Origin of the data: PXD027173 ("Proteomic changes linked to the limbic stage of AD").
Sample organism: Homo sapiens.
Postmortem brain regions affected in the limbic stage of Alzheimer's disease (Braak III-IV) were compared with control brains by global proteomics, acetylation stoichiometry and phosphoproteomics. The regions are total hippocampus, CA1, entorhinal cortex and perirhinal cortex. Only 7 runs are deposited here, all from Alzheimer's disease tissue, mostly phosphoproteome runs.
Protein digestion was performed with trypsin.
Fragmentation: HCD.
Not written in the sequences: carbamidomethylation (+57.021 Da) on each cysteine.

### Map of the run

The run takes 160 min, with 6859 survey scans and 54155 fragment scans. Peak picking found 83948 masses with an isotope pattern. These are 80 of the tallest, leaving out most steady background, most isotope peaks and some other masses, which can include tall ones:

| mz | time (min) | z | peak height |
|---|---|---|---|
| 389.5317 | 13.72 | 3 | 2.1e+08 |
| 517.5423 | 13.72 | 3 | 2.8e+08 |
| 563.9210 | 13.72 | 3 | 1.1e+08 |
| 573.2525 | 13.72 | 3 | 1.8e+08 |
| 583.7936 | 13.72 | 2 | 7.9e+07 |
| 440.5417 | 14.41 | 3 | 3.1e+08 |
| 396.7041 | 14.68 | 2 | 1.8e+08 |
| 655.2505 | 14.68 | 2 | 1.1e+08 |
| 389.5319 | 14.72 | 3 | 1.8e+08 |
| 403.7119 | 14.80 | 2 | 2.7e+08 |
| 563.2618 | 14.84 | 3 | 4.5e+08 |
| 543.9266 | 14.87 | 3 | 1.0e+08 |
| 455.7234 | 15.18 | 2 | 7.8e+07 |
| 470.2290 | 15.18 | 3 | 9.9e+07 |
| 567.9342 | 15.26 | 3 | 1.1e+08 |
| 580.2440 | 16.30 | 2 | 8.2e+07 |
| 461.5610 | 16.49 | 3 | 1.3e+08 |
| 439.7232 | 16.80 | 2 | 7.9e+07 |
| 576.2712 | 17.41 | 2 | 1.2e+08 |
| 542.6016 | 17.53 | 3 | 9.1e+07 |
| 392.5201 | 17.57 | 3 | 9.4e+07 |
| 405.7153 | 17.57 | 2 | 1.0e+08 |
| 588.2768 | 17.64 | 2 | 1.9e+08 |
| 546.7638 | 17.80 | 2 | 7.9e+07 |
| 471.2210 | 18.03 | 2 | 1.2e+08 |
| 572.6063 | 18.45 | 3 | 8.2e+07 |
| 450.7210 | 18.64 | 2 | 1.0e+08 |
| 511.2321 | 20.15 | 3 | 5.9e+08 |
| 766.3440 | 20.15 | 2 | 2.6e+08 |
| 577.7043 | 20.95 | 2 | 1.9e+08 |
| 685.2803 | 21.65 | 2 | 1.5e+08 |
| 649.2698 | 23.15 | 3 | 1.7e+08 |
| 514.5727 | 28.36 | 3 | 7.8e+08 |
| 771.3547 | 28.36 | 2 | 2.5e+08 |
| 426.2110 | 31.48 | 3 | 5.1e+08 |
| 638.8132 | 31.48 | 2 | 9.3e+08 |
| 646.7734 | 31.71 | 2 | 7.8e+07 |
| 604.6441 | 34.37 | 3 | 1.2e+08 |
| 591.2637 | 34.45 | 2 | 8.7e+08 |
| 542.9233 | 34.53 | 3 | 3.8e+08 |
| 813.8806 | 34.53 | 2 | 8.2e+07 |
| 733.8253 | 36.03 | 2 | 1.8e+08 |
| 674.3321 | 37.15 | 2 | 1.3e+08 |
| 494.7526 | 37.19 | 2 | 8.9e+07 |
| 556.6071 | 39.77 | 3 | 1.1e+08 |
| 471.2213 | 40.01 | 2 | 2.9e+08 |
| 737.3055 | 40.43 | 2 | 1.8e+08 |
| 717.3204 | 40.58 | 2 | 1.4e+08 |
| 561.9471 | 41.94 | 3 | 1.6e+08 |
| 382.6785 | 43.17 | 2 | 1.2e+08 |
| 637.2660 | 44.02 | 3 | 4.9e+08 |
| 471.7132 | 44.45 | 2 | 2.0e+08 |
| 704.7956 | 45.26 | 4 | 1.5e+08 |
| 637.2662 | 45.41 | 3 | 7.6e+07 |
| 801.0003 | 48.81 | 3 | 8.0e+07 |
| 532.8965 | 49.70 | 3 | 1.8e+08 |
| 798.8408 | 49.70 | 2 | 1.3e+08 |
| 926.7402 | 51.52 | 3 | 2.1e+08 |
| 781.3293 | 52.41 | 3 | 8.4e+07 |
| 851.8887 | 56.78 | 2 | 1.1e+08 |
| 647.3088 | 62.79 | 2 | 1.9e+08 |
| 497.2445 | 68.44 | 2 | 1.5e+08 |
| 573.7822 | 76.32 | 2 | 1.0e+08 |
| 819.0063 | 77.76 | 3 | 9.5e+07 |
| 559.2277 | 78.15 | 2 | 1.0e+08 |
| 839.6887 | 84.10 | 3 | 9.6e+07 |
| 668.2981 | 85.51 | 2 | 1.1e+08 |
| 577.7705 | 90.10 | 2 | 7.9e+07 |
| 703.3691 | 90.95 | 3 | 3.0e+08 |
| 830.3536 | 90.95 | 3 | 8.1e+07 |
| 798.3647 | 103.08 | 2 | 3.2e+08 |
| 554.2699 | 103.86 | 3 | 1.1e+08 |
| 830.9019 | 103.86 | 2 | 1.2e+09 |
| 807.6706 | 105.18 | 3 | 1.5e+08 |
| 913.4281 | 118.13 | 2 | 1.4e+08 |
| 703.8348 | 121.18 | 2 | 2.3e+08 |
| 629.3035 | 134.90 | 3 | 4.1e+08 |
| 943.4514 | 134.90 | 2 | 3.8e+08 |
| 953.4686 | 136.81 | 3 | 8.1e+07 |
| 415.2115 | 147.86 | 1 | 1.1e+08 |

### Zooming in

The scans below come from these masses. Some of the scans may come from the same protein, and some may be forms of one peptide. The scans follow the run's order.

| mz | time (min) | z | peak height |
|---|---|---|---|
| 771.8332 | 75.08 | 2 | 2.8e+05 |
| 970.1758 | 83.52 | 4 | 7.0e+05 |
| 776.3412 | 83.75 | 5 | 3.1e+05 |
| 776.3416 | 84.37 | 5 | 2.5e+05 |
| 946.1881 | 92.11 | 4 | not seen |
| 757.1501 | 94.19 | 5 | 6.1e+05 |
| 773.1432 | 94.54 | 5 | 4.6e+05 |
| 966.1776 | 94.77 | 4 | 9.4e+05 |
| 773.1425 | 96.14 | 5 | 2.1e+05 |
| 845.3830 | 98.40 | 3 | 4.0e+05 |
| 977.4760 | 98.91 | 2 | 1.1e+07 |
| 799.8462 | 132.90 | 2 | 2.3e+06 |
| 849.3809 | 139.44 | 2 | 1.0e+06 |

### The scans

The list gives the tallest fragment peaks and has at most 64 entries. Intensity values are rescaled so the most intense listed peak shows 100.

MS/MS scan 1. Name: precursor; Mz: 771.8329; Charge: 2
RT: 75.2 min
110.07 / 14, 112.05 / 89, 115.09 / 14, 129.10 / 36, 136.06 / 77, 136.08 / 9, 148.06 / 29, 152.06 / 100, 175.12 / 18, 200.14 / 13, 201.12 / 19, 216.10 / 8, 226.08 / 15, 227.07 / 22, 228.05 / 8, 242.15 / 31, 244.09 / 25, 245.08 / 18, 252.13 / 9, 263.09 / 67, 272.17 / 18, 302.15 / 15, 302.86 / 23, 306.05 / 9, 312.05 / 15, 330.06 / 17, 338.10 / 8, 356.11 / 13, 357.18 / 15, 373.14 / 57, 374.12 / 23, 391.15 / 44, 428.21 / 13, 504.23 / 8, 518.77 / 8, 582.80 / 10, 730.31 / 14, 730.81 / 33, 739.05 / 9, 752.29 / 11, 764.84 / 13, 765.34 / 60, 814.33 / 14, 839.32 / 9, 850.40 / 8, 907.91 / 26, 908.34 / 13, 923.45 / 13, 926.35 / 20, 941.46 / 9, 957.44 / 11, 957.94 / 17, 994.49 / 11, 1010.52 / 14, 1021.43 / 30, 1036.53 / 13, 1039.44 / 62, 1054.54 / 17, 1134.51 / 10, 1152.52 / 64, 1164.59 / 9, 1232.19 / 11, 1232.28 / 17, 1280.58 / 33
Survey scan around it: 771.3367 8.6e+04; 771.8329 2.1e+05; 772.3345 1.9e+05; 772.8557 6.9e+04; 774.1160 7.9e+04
Fragment annotation:
  148.06 y1
  245.08 y2-H2O
  263.09 y2
  357.18 internal IQD
  373.14 y3-H2O
  374.12 y3-NH3
  391.15 y3
  428.21 b4-H3PO4
  504.23 y4
  752.29 b6
  839.32 b7
  908.34 b8-H2O
  926.35 b8
  941.46 b9-H3PO4
  1021.43 b9-H2O
  1039.44 b9
  1054.54 b10-H3PO4
  1134.51 b10-H2O
  1152.52 b10
  1280.58 b11
Candidate: KETS[Phospho]PESSLIQDE
Estimated confidence: strong, 90%
Not ruled out: KET[Phospho]SPESSLIQDE [very weak, 10%]
Protein: Microtubule-associated protein 2 (MAP2, P11137)

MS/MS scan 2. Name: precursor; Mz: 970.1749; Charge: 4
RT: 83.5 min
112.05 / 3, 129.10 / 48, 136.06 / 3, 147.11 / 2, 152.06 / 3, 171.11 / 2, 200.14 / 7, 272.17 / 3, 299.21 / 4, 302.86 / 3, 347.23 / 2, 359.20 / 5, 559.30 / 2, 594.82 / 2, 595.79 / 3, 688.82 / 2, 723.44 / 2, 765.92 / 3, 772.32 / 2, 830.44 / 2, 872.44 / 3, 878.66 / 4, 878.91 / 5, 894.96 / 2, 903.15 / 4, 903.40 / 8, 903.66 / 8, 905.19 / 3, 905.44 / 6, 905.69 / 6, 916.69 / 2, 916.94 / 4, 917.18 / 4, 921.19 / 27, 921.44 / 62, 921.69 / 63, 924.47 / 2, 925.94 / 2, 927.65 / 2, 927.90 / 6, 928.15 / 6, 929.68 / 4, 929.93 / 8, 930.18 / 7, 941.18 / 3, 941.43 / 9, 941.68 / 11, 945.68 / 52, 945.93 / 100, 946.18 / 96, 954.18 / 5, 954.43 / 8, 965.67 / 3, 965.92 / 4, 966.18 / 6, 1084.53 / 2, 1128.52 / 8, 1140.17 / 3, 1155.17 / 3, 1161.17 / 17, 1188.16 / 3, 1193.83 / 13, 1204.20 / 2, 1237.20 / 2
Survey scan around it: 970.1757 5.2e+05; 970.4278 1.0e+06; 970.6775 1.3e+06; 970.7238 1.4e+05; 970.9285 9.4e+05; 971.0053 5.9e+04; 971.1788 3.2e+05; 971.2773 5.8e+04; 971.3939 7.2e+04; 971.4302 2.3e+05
Fragment annotation:
  129.10 y1-H2O
  147.11 y1
  171.11 b2
  299.21 b3
  347.23 y3
  559.30 b10^2
  594.82 b11^2
  595.79 y10^2
  688.82 y12^2
  723.44 b7
  765.92 b14^2
  772.32 y13^2
  830.44 b15^2
  894.96 b16^2
  924.47 y8
  927.65 y31^4
  927.90 y31^4 M+1
  928.15 y31^4 M+2
  945.68 precursor-H3PO4^4
  945.93 precursor-H3PO4^4 M+1
  946.18 precursor-H3PO4^4 M+2
  954.18 precursor-CH4SO^4
  954.43 precursor-CH4SO^4 M+1
  965.67 precursor-H2O^4
  965.92 precursor-NH3^4
  966.18 precursor-NH3^4 M+1
  1084.53 b19^2
  1193.83 y30^3
Candidate: VAKPDLVHQEAVDKEESYES[Phospho]S[Phospho]GEHESLTM[Oxidation]ESLK
Estimated confidence: weak, 50%
Not ruled out: VAKPDLVHQEAVDKEES[Phospho]YESS[Phospho]GEHESLTM[Oxidation]ESLK [very weak, 15%]; VAKPDLVHQEAVDKEESY[Phospho]ESS[Phospho]GEHESLTM[Oxidation]ESLK [very weak, 10%]
Protein: Microtubule-associated protein 2 (MAP2, P11137), if the peptide is right

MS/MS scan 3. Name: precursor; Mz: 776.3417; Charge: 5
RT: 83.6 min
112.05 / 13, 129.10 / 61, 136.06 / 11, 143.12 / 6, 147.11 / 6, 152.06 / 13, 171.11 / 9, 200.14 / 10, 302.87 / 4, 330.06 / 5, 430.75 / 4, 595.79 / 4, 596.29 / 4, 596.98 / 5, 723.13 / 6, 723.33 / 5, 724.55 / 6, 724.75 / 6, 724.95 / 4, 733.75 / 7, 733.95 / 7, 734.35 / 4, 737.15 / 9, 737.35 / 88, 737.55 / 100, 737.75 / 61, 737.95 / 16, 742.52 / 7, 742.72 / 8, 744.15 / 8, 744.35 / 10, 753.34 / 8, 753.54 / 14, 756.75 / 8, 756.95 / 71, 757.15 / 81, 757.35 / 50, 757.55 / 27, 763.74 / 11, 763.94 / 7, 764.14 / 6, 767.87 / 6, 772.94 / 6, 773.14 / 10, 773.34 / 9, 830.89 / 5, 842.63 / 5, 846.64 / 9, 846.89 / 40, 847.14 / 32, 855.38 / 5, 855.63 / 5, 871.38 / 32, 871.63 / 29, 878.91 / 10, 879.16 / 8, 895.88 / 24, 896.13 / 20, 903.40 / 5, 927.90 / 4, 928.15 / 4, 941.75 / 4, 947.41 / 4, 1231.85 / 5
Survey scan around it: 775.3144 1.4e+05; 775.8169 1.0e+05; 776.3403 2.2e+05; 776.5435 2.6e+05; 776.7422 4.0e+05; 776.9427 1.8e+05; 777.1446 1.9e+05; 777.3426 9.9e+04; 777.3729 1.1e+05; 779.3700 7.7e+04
Fragment annotation: none made
Candidate: no confident match

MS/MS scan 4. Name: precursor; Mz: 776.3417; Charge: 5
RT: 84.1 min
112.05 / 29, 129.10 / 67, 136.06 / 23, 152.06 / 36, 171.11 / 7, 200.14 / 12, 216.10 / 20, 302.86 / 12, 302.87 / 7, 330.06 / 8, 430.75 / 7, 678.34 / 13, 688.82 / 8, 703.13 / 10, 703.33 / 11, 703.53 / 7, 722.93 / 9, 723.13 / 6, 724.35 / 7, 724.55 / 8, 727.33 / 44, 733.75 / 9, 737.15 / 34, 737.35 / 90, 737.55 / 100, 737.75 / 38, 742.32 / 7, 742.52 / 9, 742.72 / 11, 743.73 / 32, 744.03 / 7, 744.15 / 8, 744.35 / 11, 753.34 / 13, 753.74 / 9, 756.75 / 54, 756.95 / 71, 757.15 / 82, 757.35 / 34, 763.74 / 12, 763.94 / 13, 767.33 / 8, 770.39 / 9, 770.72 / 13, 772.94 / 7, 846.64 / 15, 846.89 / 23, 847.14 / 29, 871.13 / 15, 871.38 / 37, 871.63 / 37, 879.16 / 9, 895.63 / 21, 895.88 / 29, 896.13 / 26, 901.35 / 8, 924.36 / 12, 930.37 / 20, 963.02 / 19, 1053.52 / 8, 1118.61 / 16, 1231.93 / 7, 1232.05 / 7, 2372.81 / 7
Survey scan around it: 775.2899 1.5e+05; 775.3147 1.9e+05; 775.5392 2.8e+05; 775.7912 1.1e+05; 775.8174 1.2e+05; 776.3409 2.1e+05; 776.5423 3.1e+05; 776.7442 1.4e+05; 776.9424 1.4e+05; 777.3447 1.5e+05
Fragment annotation:
  129.10 y1-H2O
  171.11 b2
  430.75 b8^2
  688.82 y12^2
  724.35 y6
  742.32 y31^5
  742.52 y31^5 M+1
  742.72 y31^5 M+2
  756.75 precursor-H3PO4^5
  756.95 precursor-H3PO4^5 M+1
  757.15 precursor-H3PO4^5 M+2
  757.35 precursor-H3PO4^5 M+3
  772.94 precursor-NH3^5
  1053.52 y9
Candidate: VAKPDLVHQEAVDKEES[Phospho]YES[Phospho]SGEHESLTM[Oxidation]ESLK
Estimated confidence: very weak, 15%
Not ruled out: VAKPDLVHQEAVDKEES[Phospho]YESS[Phospho]GEHESLTM[Oxidation]ESLK [very weak, 10%]; VAKPDLVHQEAVDKEESYES[Phospho]S[Phospho]GEHESLTM[Oxidation]ESLK [very weak, 10%]; VAKPDLVHQEAVDKEES[Phospho]Y[Phospho]ESSGEHESLTM[Oxidation]ESLK [very weak, 5%]
Protein: Microtubule-associated protein 2 (MAP2, P11137), if the peptide is right

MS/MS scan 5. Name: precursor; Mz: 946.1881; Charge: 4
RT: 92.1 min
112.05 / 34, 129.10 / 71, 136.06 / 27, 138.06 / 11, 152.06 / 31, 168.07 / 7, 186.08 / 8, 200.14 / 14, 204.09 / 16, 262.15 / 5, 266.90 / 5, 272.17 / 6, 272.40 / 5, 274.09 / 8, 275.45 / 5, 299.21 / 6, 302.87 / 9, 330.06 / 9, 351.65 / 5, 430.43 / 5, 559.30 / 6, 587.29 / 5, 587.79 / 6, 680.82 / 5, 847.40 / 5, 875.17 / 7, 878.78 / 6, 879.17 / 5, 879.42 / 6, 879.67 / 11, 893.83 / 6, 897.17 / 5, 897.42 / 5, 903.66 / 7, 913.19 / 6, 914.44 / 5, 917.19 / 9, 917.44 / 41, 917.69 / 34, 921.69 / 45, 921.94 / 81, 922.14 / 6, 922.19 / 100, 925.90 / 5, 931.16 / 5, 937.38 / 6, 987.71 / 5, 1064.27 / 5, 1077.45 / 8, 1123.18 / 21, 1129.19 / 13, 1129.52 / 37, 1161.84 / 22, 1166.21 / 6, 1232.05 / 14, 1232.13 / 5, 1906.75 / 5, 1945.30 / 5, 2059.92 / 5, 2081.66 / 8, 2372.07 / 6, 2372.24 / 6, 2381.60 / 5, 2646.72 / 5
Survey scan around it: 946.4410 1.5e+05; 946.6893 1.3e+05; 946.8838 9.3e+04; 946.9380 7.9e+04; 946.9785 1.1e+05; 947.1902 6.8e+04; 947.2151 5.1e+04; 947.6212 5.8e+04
Fragment annotation:
  129.10 y1-H2O
  299.21 b3
  559.30 b10^2
  587.79 y10^2
  680.82 y12^2
  903.66 y31^4
  921.69 precursor-H3PO4^4
  921.94 precursor-H3PO4^4 M+1
  922.19 precursor-H3PO4^4 M+2
  1161.84 y30^3
Candidate: VAKPDLVHQEAVDKEESY[Phospho]ESSGEHESLTMESLK
Estimated confidence: very weak, 35%
Not ruled out: VAKPDLVHQEAVDKEES[Phospho]YESSGEHESLTMESLK [very weak, 10%]; VAKPDLVHQEAVDKEESYES[Phospho]SGEHESLTMESLK [very weak, 5%]; VAKPDLVHQEAVDKEESYESS[Phospho]GEHESLTMESLK [very weak, 5%]
Protein: Microtubule-associated protein 2 (MAP2, P11137), if the peptide is right

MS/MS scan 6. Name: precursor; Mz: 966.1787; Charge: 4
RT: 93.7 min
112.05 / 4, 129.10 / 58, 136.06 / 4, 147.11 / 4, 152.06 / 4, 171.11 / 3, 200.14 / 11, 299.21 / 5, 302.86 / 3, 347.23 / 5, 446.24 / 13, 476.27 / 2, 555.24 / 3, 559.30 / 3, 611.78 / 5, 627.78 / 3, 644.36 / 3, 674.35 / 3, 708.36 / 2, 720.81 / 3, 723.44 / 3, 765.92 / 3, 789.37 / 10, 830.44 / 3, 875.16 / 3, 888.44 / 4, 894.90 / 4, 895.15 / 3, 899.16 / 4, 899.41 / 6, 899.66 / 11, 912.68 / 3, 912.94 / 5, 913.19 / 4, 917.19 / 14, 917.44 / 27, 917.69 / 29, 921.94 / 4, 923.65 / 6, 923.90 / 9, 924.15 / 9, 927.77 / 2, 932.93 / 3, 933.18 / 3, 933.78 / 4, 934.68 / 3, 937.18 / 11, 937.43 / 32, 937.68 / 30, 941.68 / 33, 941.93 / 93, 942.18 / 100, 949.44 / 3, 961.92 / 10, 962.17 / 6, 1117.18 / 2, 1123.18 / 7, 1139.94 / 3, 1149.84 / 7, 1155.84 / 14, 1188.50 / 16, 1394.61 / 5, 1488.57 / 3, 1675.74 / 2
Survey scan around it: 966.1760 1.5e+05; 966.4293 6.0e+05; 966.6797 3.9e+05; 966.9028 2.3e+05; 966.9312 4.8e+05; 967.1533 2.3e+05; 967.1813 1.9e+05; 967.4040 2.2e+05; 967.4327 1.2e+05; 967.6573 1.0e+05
Fragment annotation:
  129.10 y1-H2O
  147.11 y1
  171.11 b2
  299.21 b3
  347.23 y3
  476.27 y4
  559.30 b10^2
  627.78 y10^2
  644.36 b12^2
  708.36 y6
  720.81 y12^2
  723.44 b7
  765.92 b14^2
  830.44 b15^2
  923.65 y31^4
  923.90 y31^4 M+1
  924.15 y31^4 M+2
  941.68 precursor-H3PO4^4
  941.93 precursor-H3PO4^4 M+1
  942.18 precursor-H3PO4^4 M+2
  961.92 precursor-NH3^4
  962.17 precursor-NH3^4 M+1
  1188.50 y30^3
Candidate: VAKPDLVHQEAVDKEES[Phospho]YESSGEHES[Phospho]LTMESLK
Estimated confidence: very weak, 30%
Not ruled out: VAKPDLVHQEAVDKEESYES[Phospho]SGEHES[Phospho]LTMESLK [very weak, 20%]; VAKPDLVHQEAVDKEESYESS[Phospho]GEHES[Phospho]LTMESLK [very weak, 20%]; VAKPDLVHQEAVDKEESY[Phospho]ESSGEHES[Phospho]LTMESLK [very weak, 10%]
Protein: Microtubule-associated protein 2 (MAP2, P11137)

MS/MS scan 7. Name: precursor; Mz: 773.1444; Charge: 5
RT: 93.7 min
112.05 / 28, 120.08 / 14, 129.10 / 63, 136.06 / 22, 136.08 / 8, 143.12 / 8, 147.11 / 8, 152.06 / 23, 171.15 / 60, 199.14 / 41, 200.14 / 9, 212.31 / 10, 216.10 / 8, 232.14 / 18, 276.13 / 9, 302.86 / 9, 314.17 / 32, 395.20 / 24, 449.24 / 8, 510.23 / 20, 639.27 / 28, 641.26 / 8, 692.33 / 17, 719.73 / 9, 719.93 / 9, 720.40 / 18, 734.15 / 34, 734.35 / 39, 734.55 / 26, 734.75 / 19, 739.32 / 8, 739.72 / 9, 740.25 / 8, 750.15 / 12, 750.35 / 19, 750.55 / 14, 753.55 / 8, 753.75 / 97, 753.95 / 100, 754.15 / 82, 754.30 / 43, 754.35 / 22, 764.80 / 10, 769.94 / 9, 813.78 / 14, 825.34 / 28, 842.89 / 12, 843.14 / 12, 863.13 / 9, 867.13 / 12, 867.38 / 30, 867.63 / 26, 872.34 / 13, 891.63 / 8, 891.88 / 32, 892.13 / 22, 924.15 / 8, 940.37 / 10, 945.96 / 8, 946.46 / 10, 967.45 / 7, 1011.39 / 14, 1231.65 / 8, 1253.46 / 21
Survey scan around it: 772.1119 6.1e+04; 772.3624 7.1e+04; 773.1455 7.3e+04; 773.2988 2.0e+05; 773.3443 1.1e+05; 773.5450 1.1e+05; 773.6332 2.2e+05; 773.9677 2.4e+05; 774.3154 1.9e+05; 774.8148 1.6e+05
Fragment annotation: none made
Candidate: unassigned

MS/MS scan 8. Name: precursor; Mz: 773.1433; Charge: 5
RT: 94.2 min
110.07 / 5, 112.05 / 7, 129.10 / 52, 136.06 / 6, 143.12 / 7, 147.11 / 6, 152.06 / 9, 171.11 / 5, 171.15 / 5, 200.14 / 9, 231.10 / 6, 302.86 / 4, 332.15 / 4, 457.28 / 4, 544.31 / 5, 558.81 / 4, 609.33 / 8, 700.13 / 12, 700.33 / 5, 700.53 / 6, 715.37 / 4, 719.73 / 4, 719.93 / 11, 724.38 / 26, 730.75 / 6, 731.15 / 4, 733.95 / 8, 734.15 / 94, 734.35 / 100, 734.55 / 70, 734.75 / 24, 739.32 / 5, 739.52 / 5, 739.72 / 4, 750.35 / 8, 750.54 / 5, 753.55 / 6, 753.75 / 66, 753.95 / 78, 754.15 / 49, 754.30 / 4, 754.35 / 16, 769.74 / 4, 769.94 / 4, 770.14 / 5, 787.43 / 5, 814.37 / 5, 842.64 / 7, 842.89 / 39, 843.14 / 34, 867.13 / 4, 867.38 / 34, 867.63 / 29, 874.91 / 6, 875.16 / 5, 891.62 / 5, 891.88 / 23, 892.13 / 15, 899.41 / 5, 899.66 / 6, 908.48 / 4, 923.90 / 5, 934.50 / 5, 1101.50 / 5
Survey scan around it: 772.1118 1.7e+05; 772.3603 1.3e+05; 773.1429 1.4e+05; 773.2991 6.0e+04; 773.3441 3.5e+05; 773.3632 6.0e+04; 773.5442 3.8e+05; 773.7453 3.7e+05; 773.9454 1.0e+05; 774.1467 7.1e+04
Fragment annotation:
  110.07 H immonium
  129.10 y1-H2O
  143.12 a2
  147.11 y1
  171.11 b2
  753.55 precursor-H3PO4^5
  769.74 precursor-NH3^5
  769.94 precursor-NH3^5 M+1
  770.14 precursor-NH3^5 M+2
  908.48 y8
Candidate: VAKPDLVHQEAVDKEES[Phospho]YES[Phospho]SGEHESLTMESLK
Estimated confidence: very weak, 10%
Not ruled out: VAKPDLVHQEAVDKEESYES[Phospho]S[Phospho]GEHESLTMESLK [very weak, 5%]; VAKPDLVHQEAVDKEESYESSGEHES[Phospho]LTMES[Phospho]LK [very weak, 5%]; VAKPDLVHQEAVDKEES[Phospho]YESS[Phospho]GEHESLTMESLK [very weak, 5%]
Protein: Microtubule-associated protein 2 (MAP2, P11137), if the peptide is right

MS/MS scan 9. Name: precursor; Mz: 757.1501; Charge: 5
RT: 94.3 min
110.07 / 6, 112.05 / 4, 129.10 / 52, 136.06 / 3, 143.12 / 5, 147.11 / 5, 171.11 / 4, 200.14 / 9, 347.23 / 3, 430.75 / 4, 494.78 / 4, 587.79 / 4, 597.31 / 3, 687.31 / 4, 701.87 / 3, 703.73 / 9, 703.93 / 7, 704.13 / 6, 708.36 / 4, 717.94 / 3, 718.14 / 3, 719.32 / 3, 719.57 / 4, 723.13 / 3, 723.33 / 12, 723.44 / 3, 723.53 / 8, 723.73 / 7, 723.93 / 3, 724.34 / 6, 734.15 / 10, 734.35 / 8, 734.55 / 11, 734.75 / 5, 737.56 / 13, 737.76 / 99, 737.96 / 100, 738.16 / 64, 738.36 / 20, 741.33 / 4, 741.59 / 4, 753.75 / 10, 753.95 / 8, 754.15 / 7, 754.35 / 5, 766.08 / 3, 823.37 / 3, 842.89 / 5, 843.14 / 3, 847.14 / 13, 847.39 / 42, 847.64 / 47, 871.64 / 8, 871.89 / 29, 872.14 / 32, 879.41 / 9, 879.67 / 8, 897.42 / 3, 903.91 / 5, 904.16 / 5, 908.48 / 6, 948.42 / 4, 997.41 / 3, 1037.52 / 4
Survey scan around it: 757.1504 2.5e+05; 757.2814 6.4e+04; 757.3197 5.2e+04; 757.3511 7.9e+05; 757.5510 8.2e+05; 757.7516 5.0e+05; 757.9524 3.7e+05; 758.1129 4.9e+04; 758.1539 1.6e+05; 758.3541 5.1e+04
Fragment annotation:
  110.07 H immonium
  129.10 y1-H2O
  143.12 a2
  147.11 y1
  171.11 b2
  347.23 y3
  430.75 b8^2
  494.78 b9^2
  587.79 y10^2
  701.87 b13^2
  708.36 y6
  723.13 y31^5
  723.44 b7
  724.34 y13^2
  737.56 precursor-H3PO4^5
  753.75 precursor-NH3^5
  753.95 precursor-NH3^5 M+1
  754.15 precursor-NH3^5 M+2
  754.35 precursor-NH3^5 M+3
  823.37 y15-H3PO4^2
  908.48 y8
  948.42 y17-H3PO4^2
  997.41 y17^2
  1037.52 y9
Candidate: VAKPDLVHQEAVDKEESYES[Phospho]SGEHESLTMESLK
Estimated confidence: moderate, 65%
Not ruled out: VAKPDLVHQEAVDKEES[Phospho]YESSGEHESLTMESLK [very weak, 10%]; VAKPDLVHQEAVDKEESYESS[Phospho]GEHESLTMESLK [very weak, 10%]
Protein: Microtubule-associated protein 2 (MAP2, P11137)

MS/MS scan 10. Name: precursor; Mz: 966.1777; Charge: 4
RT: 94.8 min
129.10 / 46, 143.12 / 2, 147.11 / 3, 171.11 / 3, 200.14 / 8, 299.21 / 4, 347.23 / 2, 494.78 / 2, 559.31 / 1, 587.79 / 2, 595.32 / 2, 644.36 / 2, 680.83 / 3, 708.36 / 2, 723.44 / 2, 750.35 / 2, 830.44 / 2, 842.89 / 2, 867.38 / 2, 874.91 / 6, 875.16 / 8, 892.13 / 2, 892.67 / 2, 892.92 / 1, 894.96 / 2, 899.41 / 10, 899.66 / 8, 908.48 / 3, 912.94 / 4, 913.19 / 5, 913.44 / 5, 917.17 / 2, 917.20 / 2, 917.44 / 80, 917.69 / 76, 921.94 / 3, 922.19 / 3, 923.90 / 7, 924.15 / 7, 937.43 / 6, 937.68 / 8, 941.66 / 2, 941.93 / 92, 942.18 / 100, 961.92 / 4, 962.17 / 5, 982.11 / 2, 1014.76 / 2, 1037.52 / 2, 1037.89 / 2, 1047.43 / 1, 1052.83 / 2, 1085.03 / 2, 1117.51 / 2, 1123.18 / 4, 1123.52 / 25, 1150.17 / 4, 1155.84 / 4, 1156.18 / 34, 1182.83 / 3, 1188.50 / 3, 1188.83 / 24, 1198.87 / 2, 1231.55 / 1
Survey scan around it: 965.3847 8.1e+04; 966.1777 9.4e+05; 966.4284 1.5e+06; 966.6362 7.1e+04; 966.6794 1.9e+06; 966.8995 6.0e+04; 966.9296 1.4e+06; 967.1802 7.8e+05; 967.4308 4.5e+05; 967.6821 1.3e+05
Fragment annotation:
  129.10 y1-H2O
  143.12 a2
  147.11 y1
  171.11 b2
  299.21 b3
  347.23 y3
  494.78 b9^2
  559.31 b10^2
  587.79 y10^2
  644.36 b12^2
  680.83 y12^2
  708.36 y6
  723.44 b7
  830.44 b15^2
  894.96 b16^2
  908.48 y8
  961.92 precursor-NH3^4
  962.17 precursor-NH3^4 M+1
  1037.52 y9
  1188.50 y30^3
Candidate: VAKPDLVHQEAVDKEESYES[Phospho]S[Phospho]GEHESLTMESLK
Estimated confidence: very weak, 25%
Not ruled out: VAKPDLVHQEAVDKEES[Phospho]YES[Phospho]SGEHESLTMESLK [very weak, 20%]; VAKPDLVHQEAVDKEES[Phospho]YESS[Phospho]GEHESLTMESLK [very weak, 20%]; VAKPDLVHQEAVDKEESY[Phospho]ES[Phospho]SGEHESLTMESLK [very weak, 10%]
Protein: Microtubule-associated protein 2 (MAP2, P11137), if the peptide is right

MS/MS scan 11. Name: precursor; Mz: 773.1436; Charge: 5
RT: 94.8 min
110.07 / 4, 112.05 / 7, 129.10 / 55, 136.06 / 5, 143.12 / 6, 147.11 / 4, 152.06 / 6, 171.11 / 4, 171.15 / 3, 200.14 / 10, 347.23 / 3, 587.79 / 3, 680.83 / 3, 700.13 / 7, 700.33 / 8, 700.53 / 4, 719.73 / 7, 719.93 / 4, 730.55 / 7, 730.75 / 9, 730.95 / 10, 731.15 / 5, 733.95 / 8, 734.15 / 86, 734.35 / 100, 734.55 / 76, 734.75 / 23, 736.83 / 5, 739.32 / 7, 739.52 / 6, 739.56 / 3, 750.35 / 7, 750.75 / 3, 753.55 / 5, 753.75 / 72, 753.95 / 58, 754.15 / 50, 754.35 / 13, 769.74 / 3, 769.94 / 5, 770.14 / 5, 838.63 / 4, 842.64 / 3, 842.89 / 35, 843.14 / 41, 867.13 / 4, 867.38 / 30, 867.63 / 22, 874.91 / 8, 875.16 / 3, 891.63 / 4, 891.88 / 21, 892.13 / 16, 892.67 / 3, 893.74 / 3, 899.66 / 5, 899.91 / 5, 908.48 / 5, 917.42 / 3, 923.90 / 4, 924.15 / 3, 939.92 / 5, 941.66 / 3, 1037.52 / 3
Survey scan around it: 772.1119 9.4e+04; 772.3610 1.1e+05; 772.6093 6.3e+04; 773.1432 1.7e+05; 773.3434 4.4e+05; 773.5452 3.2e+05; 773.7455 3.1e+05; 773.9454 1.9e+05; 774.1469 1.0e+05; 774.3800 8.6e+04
Fragment annotation:
  110.07 H immonium
  129.10 y1-H2O
  143.12 a2
  147.11 y1
  171.11 b2
  347.23 y3
  587.79 y10^2
  680.83 y12^2
  753.55 precursor-H3PO4^5
  769.74 precursor-NH3^5
  769.94 precursor-NH3^5 M+1
  770.14 precursor-NH3^5 M+2
  908.48 y8
  1037.52 y9
Candidate: VAKPDLVHQEAVDKEES[Phospho]YES[Phospho]SGEHESLTMESLK
Estimated confidence: very weak, 15%
Not ruled out: VAKPDLVHQEAVDKEES[Phospho]YESS[Phospho]GEHESLTMESLK [very weak, 15%]; VAKPDLVHQEAVDKEESYES[Phospho]S[Phospho]GEHESLTMESLK [very weak, 10%]; VAKPDLVHQEAVDKEES[Phospho]Y[Phospho]ESSGEHESLTMESLK [very weak, 5%]
Protein: Microtubule-associated protein 2 (MAP2, P11137), if the peptide is right

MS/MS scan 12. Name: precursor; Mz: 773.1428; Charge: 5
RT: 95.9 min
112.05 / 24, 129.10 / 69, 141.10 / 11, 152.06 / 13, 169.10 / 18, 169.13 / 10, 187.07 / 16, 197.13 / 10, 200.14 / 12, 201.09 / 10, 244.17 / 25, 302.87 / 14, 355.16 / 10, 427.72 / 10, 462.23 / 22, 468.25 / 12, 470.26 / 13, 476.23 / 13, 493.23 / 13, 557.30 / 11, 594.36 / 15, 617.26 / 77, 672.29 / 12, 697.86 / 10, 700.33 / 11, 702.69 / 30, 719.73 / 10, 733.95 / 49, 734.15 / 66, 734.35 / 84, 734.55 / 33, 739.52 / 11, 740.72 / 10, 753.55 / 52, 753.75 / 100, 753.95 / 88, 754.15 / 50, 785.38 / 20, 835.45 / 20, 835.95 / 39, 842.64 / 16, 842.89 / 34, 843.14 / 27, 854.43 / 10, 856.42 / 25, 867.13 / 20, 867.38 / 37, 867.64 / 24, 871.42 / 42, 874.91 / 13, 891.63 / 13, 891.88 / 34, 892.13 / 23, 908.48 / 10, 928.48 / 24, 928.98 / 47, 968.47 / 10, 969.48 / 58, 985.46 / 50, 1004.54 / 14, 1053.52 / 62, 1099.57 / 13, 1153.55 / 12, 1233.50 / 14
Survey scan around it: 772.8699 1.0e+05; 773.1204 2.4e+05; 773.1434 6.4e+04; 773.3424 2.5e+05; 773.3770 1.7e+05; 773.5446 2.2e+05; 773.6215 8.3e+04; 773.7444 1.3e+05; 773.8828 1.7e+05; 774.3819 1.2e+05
Fragment annotation:
  129.10 y1-H2O
  141.10 b3-H2O^2
  468.25 b13^3
  753.55 precursor-H3PO4^5
  753.75 precursor-H3PO4^5 M+1
  753.95 precursor-H3PO4^5 M+2
  754.15 precursor-H3PO4^5 M+3
  908.48 y8
  1099.57 b10-H2O
Candidate: VAKPDLVHQEAVDKEES[Phospho]YES[Phospho]SGEHESLTMESLK
Estimated confidence: very weak, 10%
Not ruled out: VAKPDLVHQEAVDKEESYES[Phospho]S[Phospho]GEHESLTMESLK [very weak, 5%]; VAKPDLVHQEAVDKEESYESSGEHES[Phospho]LTMES[Phospho]LK [very weak, 5%]; VAKPDLVHQEAVDKEES[Phospho]YESS[Phospho]GEHESLTMESLK [very weak, 5%]
Protein: Microtubule-associated protein 2 (MAP2, P11137), if the peptide is right

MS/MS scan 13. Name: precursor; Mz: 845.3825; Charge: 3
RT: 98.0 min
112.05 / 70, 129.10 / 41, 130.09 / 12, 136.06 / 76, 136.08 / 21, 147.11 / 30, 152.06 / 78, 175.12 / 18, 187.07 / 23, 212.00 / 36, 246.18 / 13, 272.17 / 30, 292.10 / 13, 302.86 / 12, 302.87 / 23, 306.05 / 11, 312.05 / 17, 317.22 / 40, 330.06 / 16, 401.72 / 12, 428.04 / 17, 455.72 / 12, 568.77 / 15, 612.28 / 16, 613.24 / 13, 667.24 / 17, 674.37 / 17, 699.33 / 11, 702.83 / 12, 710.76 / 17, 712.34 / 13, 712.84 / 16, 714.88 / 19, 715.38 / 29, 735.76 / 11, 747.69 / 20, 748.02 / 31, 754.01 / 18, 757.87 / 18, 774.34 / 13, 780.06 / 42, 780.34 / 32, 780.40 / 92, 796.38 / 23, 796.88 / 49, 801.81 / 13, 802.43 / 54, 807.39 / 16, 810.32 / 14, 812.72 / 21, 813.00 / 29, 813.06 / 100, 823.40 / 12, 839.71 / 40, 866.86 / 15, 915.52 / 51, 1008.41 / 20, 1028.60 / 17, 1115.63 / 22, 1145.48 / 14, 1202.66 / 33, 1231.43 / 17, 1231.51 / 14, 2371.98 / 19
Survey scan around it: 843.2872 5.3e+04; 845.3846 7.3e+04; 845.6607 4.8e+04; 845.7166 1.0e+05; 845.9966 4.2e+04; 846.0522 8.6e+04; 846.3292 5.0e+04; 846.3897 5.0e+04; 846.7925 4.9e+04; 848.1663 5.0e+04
Fragment annotation:
  129.10 y1-H2O
  130.09 y1-NH3
  147.11 y1
  187.07 b2
  246.18 y2
  317.22 y3
  401.72 y7^2
  674.37 y6
  714.88 y13^2
  715.38 y13^2 M+1
  802.43 y7
  810.32 b14^2
  812.72 precursor-H3PO4^3
  839.71 precursor-NH3^3
  866.86 b15^2
  915.52 y8
  1008.41 b9-H3PO4
  1028.60 y9
  1115.63 y10
  1202.66 y11
Candidate: ADEGKKET[Phospho]S[Phospho]PESSLIQDEIAVK
Estimated confidence: very strong, 99%
Protein: Microtubule-associated protein 2 (MAP2, P11137)

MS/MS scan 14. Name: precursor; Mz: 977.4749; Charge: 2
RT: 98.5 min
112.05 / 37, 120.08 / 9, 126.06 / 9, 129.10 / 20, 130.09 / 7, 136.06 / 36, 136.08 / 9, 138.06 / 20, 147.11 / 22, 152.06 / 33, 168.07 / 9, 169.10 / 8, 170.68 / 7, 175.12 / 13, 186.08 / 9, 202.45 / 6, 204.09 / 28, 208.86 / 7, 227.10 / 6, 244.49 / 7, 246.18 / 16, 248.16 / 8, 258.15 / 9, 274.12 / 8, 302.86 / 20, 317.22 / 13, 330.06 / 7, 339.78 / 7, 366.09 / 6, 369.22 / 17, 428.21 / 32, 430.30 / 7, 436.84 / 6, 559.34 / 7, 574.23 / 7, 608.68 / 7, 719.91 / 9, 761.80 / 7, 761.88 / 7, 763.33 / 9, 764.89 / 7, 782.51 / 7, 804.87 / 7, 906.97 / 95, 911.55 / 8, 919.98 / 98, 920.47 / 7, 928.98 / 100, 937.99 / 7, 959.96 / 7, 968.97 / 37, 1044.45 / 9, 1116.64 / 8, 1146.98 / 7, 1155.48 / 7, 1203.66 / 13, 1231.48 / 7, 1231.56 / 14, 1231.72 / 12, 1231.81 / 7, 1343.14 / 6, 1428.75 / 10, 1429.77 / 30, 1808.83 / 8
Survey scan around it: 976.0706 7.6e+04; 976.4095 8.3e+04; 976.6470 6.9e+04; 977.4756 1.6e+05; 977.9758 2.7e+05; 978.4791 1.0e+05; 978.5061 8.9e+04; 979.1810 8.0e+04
Against scan 13, this peptide measures about 580.19 Da lighter. Recurring here: scan 13's y1, y2 and y3.
Fragment annotation:
  129.10 y1-H2O
  130.09 y1-NH3
  147.11 y1
  246.18 y2
  258.15 b2
  317.22 y3
  428.21 b4-H3PO4
  430.30 y4
  559.34 y5
  968.97 precursor-NH3^2
  1428.75 y13
  1808.83 y16-NH3
Candidate: KETS[Phospho]PESSLIQDEIAVK
Estimated confidence: moderate, 70%
Not ruled out: KET[Phospho]SPESSLIQDEIAVK [very weak, 15%]
Protein: Microtubule-associated protein 2 (MAP2, P11137)

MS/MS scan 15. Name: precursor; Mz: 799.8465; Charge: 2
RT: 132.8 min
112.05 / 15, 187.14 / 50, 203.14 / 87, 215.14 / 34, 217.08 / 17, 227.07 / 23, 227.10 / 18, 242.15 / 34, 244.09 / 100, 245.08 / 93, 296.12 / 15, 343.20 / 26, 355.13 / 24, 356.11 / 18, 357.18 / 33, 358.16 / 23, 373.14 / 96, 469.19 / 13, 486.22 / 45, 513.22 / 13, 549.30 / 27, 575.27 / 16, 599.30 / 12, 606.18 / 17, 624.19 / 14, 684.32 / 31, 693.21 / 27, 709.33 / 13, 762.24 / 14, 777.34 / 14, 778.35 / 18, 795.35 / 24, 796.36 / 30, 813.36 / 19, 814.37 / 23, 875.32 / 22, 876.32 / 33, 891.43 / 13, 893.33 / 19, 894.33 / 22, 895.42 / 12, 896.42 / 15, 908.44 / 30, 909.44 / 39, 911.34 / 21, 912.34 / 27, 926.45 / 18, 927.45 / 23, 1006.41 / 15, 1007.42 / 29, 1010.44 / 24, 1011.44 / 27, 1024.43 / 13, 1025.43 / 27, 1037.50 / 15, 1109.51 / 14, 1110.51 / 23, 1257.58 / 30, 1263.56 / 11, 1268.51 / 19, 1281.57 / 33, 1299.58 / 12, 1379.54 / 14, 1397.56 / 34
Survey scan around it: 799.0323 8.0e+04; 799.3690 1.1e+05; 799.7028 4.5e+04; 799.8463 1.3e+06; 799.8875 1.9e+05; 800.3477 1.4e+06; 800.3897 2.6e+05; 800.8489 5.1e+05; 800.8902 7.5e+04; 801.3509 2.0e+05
Fragment annotation:
  203.14 y2
  575.27 y5
  606.18 b5-H2O
  624.19 b5
  693.21 b6-H2O
  813.36 b8-H3PO4
  893.33 b8-H2O
  911.34 b8
  926.45 b9-H3PO4
  1006.41 b9-H2O
  1024.43 b9
Candidate: ETS[Phospho]PESSLIQDEIA
Estimated confidence: moderate, 70%
Not ruled out: ET[Phospho]SPESSLIQDEIA [very weak, 10%]
Protein: Microtubule-associated protein 2 (MAP2, P11137)

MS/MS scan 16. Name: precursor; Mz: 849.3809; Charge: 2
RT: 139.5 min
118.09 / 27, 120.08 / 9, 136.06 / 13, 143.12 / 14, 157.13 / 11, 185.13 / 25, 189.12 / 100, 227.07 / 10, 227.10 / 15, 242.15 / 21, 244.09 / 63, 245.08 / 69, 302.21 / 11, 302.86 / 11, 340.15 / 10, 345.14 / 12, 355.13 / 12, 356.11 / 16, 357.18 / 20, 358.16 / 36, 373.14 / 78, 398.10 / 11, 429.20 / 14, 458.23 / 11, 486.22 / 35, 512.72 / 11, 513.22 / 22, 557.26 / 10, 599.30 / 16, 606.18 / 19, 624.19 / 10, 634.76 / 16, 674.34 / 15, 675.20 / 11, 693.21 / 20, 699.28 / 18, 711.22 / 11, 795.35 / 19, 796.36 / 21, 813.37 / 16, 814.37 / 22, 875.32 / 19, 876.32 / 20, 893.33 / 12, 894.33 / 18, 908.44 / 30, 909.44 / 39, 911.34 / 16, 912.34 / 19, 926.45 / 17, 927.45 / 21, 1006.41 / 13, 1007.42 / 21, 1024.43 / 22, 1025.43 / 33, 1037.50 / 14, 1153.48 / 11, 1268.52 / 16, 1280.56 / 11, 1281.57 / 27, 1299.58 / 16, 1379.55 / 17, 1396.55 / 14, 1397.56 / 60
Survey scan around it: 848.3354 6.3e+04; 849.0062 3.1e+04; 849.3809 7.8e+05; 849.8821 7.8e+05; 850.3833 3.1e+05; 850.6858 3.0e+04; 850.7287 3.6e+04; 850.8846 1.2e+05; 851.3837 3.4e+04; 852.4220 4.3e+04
Fragment annotation:
  118.09 y1
  189.12 y2
  302.21 y3
  340.15 internal DEI-H2O
  355.13 internal QDE-H2O
  357.18 internal IQD
  358.16 internal DEI
  373.14 internal QDE
  398.10 b3
  429.20 internal DEIA
  486.22 internal IQDE
  606.18 b5-H2O
  624.19 b5
  674.34 y6
  693.21 b6-H2O
  711.22 b6
  813.37 b8-H3PO4
  893.33 b8-H2O
  911.34 b8
  926.45 b9-H3PO4
  1006.41 b9-H2O
  1024.43 b9
  1396.55 b12
Candidate: ETS[Phospho]PESSLIQDEIAV
Estimated confidence: strong, 85%
Not ruled out: ET[Phospho]SPESSLIQDEIAV [very weak, 10%]
Protein: Microtubule-associated protein 2 (MAP2, P11137)

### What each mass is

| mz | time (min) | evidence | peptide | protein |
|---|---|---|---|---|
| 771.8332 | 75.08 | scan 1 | KETS[Phospho]PESSLIQDE (site uncertain) | MAP2 |
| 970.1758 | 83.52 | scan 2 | VAKPDLVHQEAVDKEESYES[Phospho]S[Phospho]GEHESLTM[Oxidation]ESLK (uncertain) | MAP2, if the peptide is right |
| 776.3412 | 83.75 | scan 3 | no label | - |
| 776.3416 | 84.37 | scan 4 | VAKPDLVHQEAVDKEES[Phospho]YES[Phospho]SGEHESLTM[Oxidation]ESLK (only a guess) | MAP2, if the peptide is right |
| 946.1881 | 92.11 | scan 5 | VAKPDLVHQEAVDKEESY[Phospho]ESSGEHESLTMESLK (only a guess) | MAP2, if the peptide is right |
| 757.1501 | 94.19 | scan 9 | VAKPDLVHQEAVDKEESYES[Phospho]SGEHESLTMESLK (site uncertain) | MAP2 |
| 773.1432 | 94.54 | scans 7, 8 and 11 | VAKPDLVHQEAVDKEES[Phospho]YES[Phospho]SGEHESLTMESLK (only a guess) | MAP2, if the peptide is right |
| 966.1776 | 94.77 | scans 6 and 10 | VAKPDLVHQEAVDKEES[Phospho]YESSGEHES[Phospho]LTMESLK (site uncertain) | MAP2 |
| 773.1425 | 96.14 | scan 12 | VAKPDLVHQEAVDKEES[Phospho]YES[Phospho]SGEHESLTMESLK (only a guess) | MAP2, if the peptide is right |
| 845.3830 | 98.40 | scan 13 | ADEGKKET[Phospho]S[Phospho]PESSLIQDEIAVK | MAP2 |
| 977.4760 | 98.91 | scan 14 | KETS[Phospho]PESSLIQDEIAVK (site uncertain) | MAP2 |
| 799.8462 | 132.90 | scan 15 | ETS[Phospho]PESSLIQDEIA (site uncertain) | MAP2 |
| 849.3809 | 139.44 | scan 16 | ETS[Phospho]PESSLIQDEIAV (site uncertain) | MAP2 |

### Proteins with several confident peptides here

- Scans 1, 6, 9, 13, 14, 15 and 16: 6 peptides of Microtubule-associated protein 2 (MAP2, P11137). These scans cover residues 1114-1168 of its 1827 residues. Scans 2, 4, 5, 8, 10, 11 and 12 may belong here too.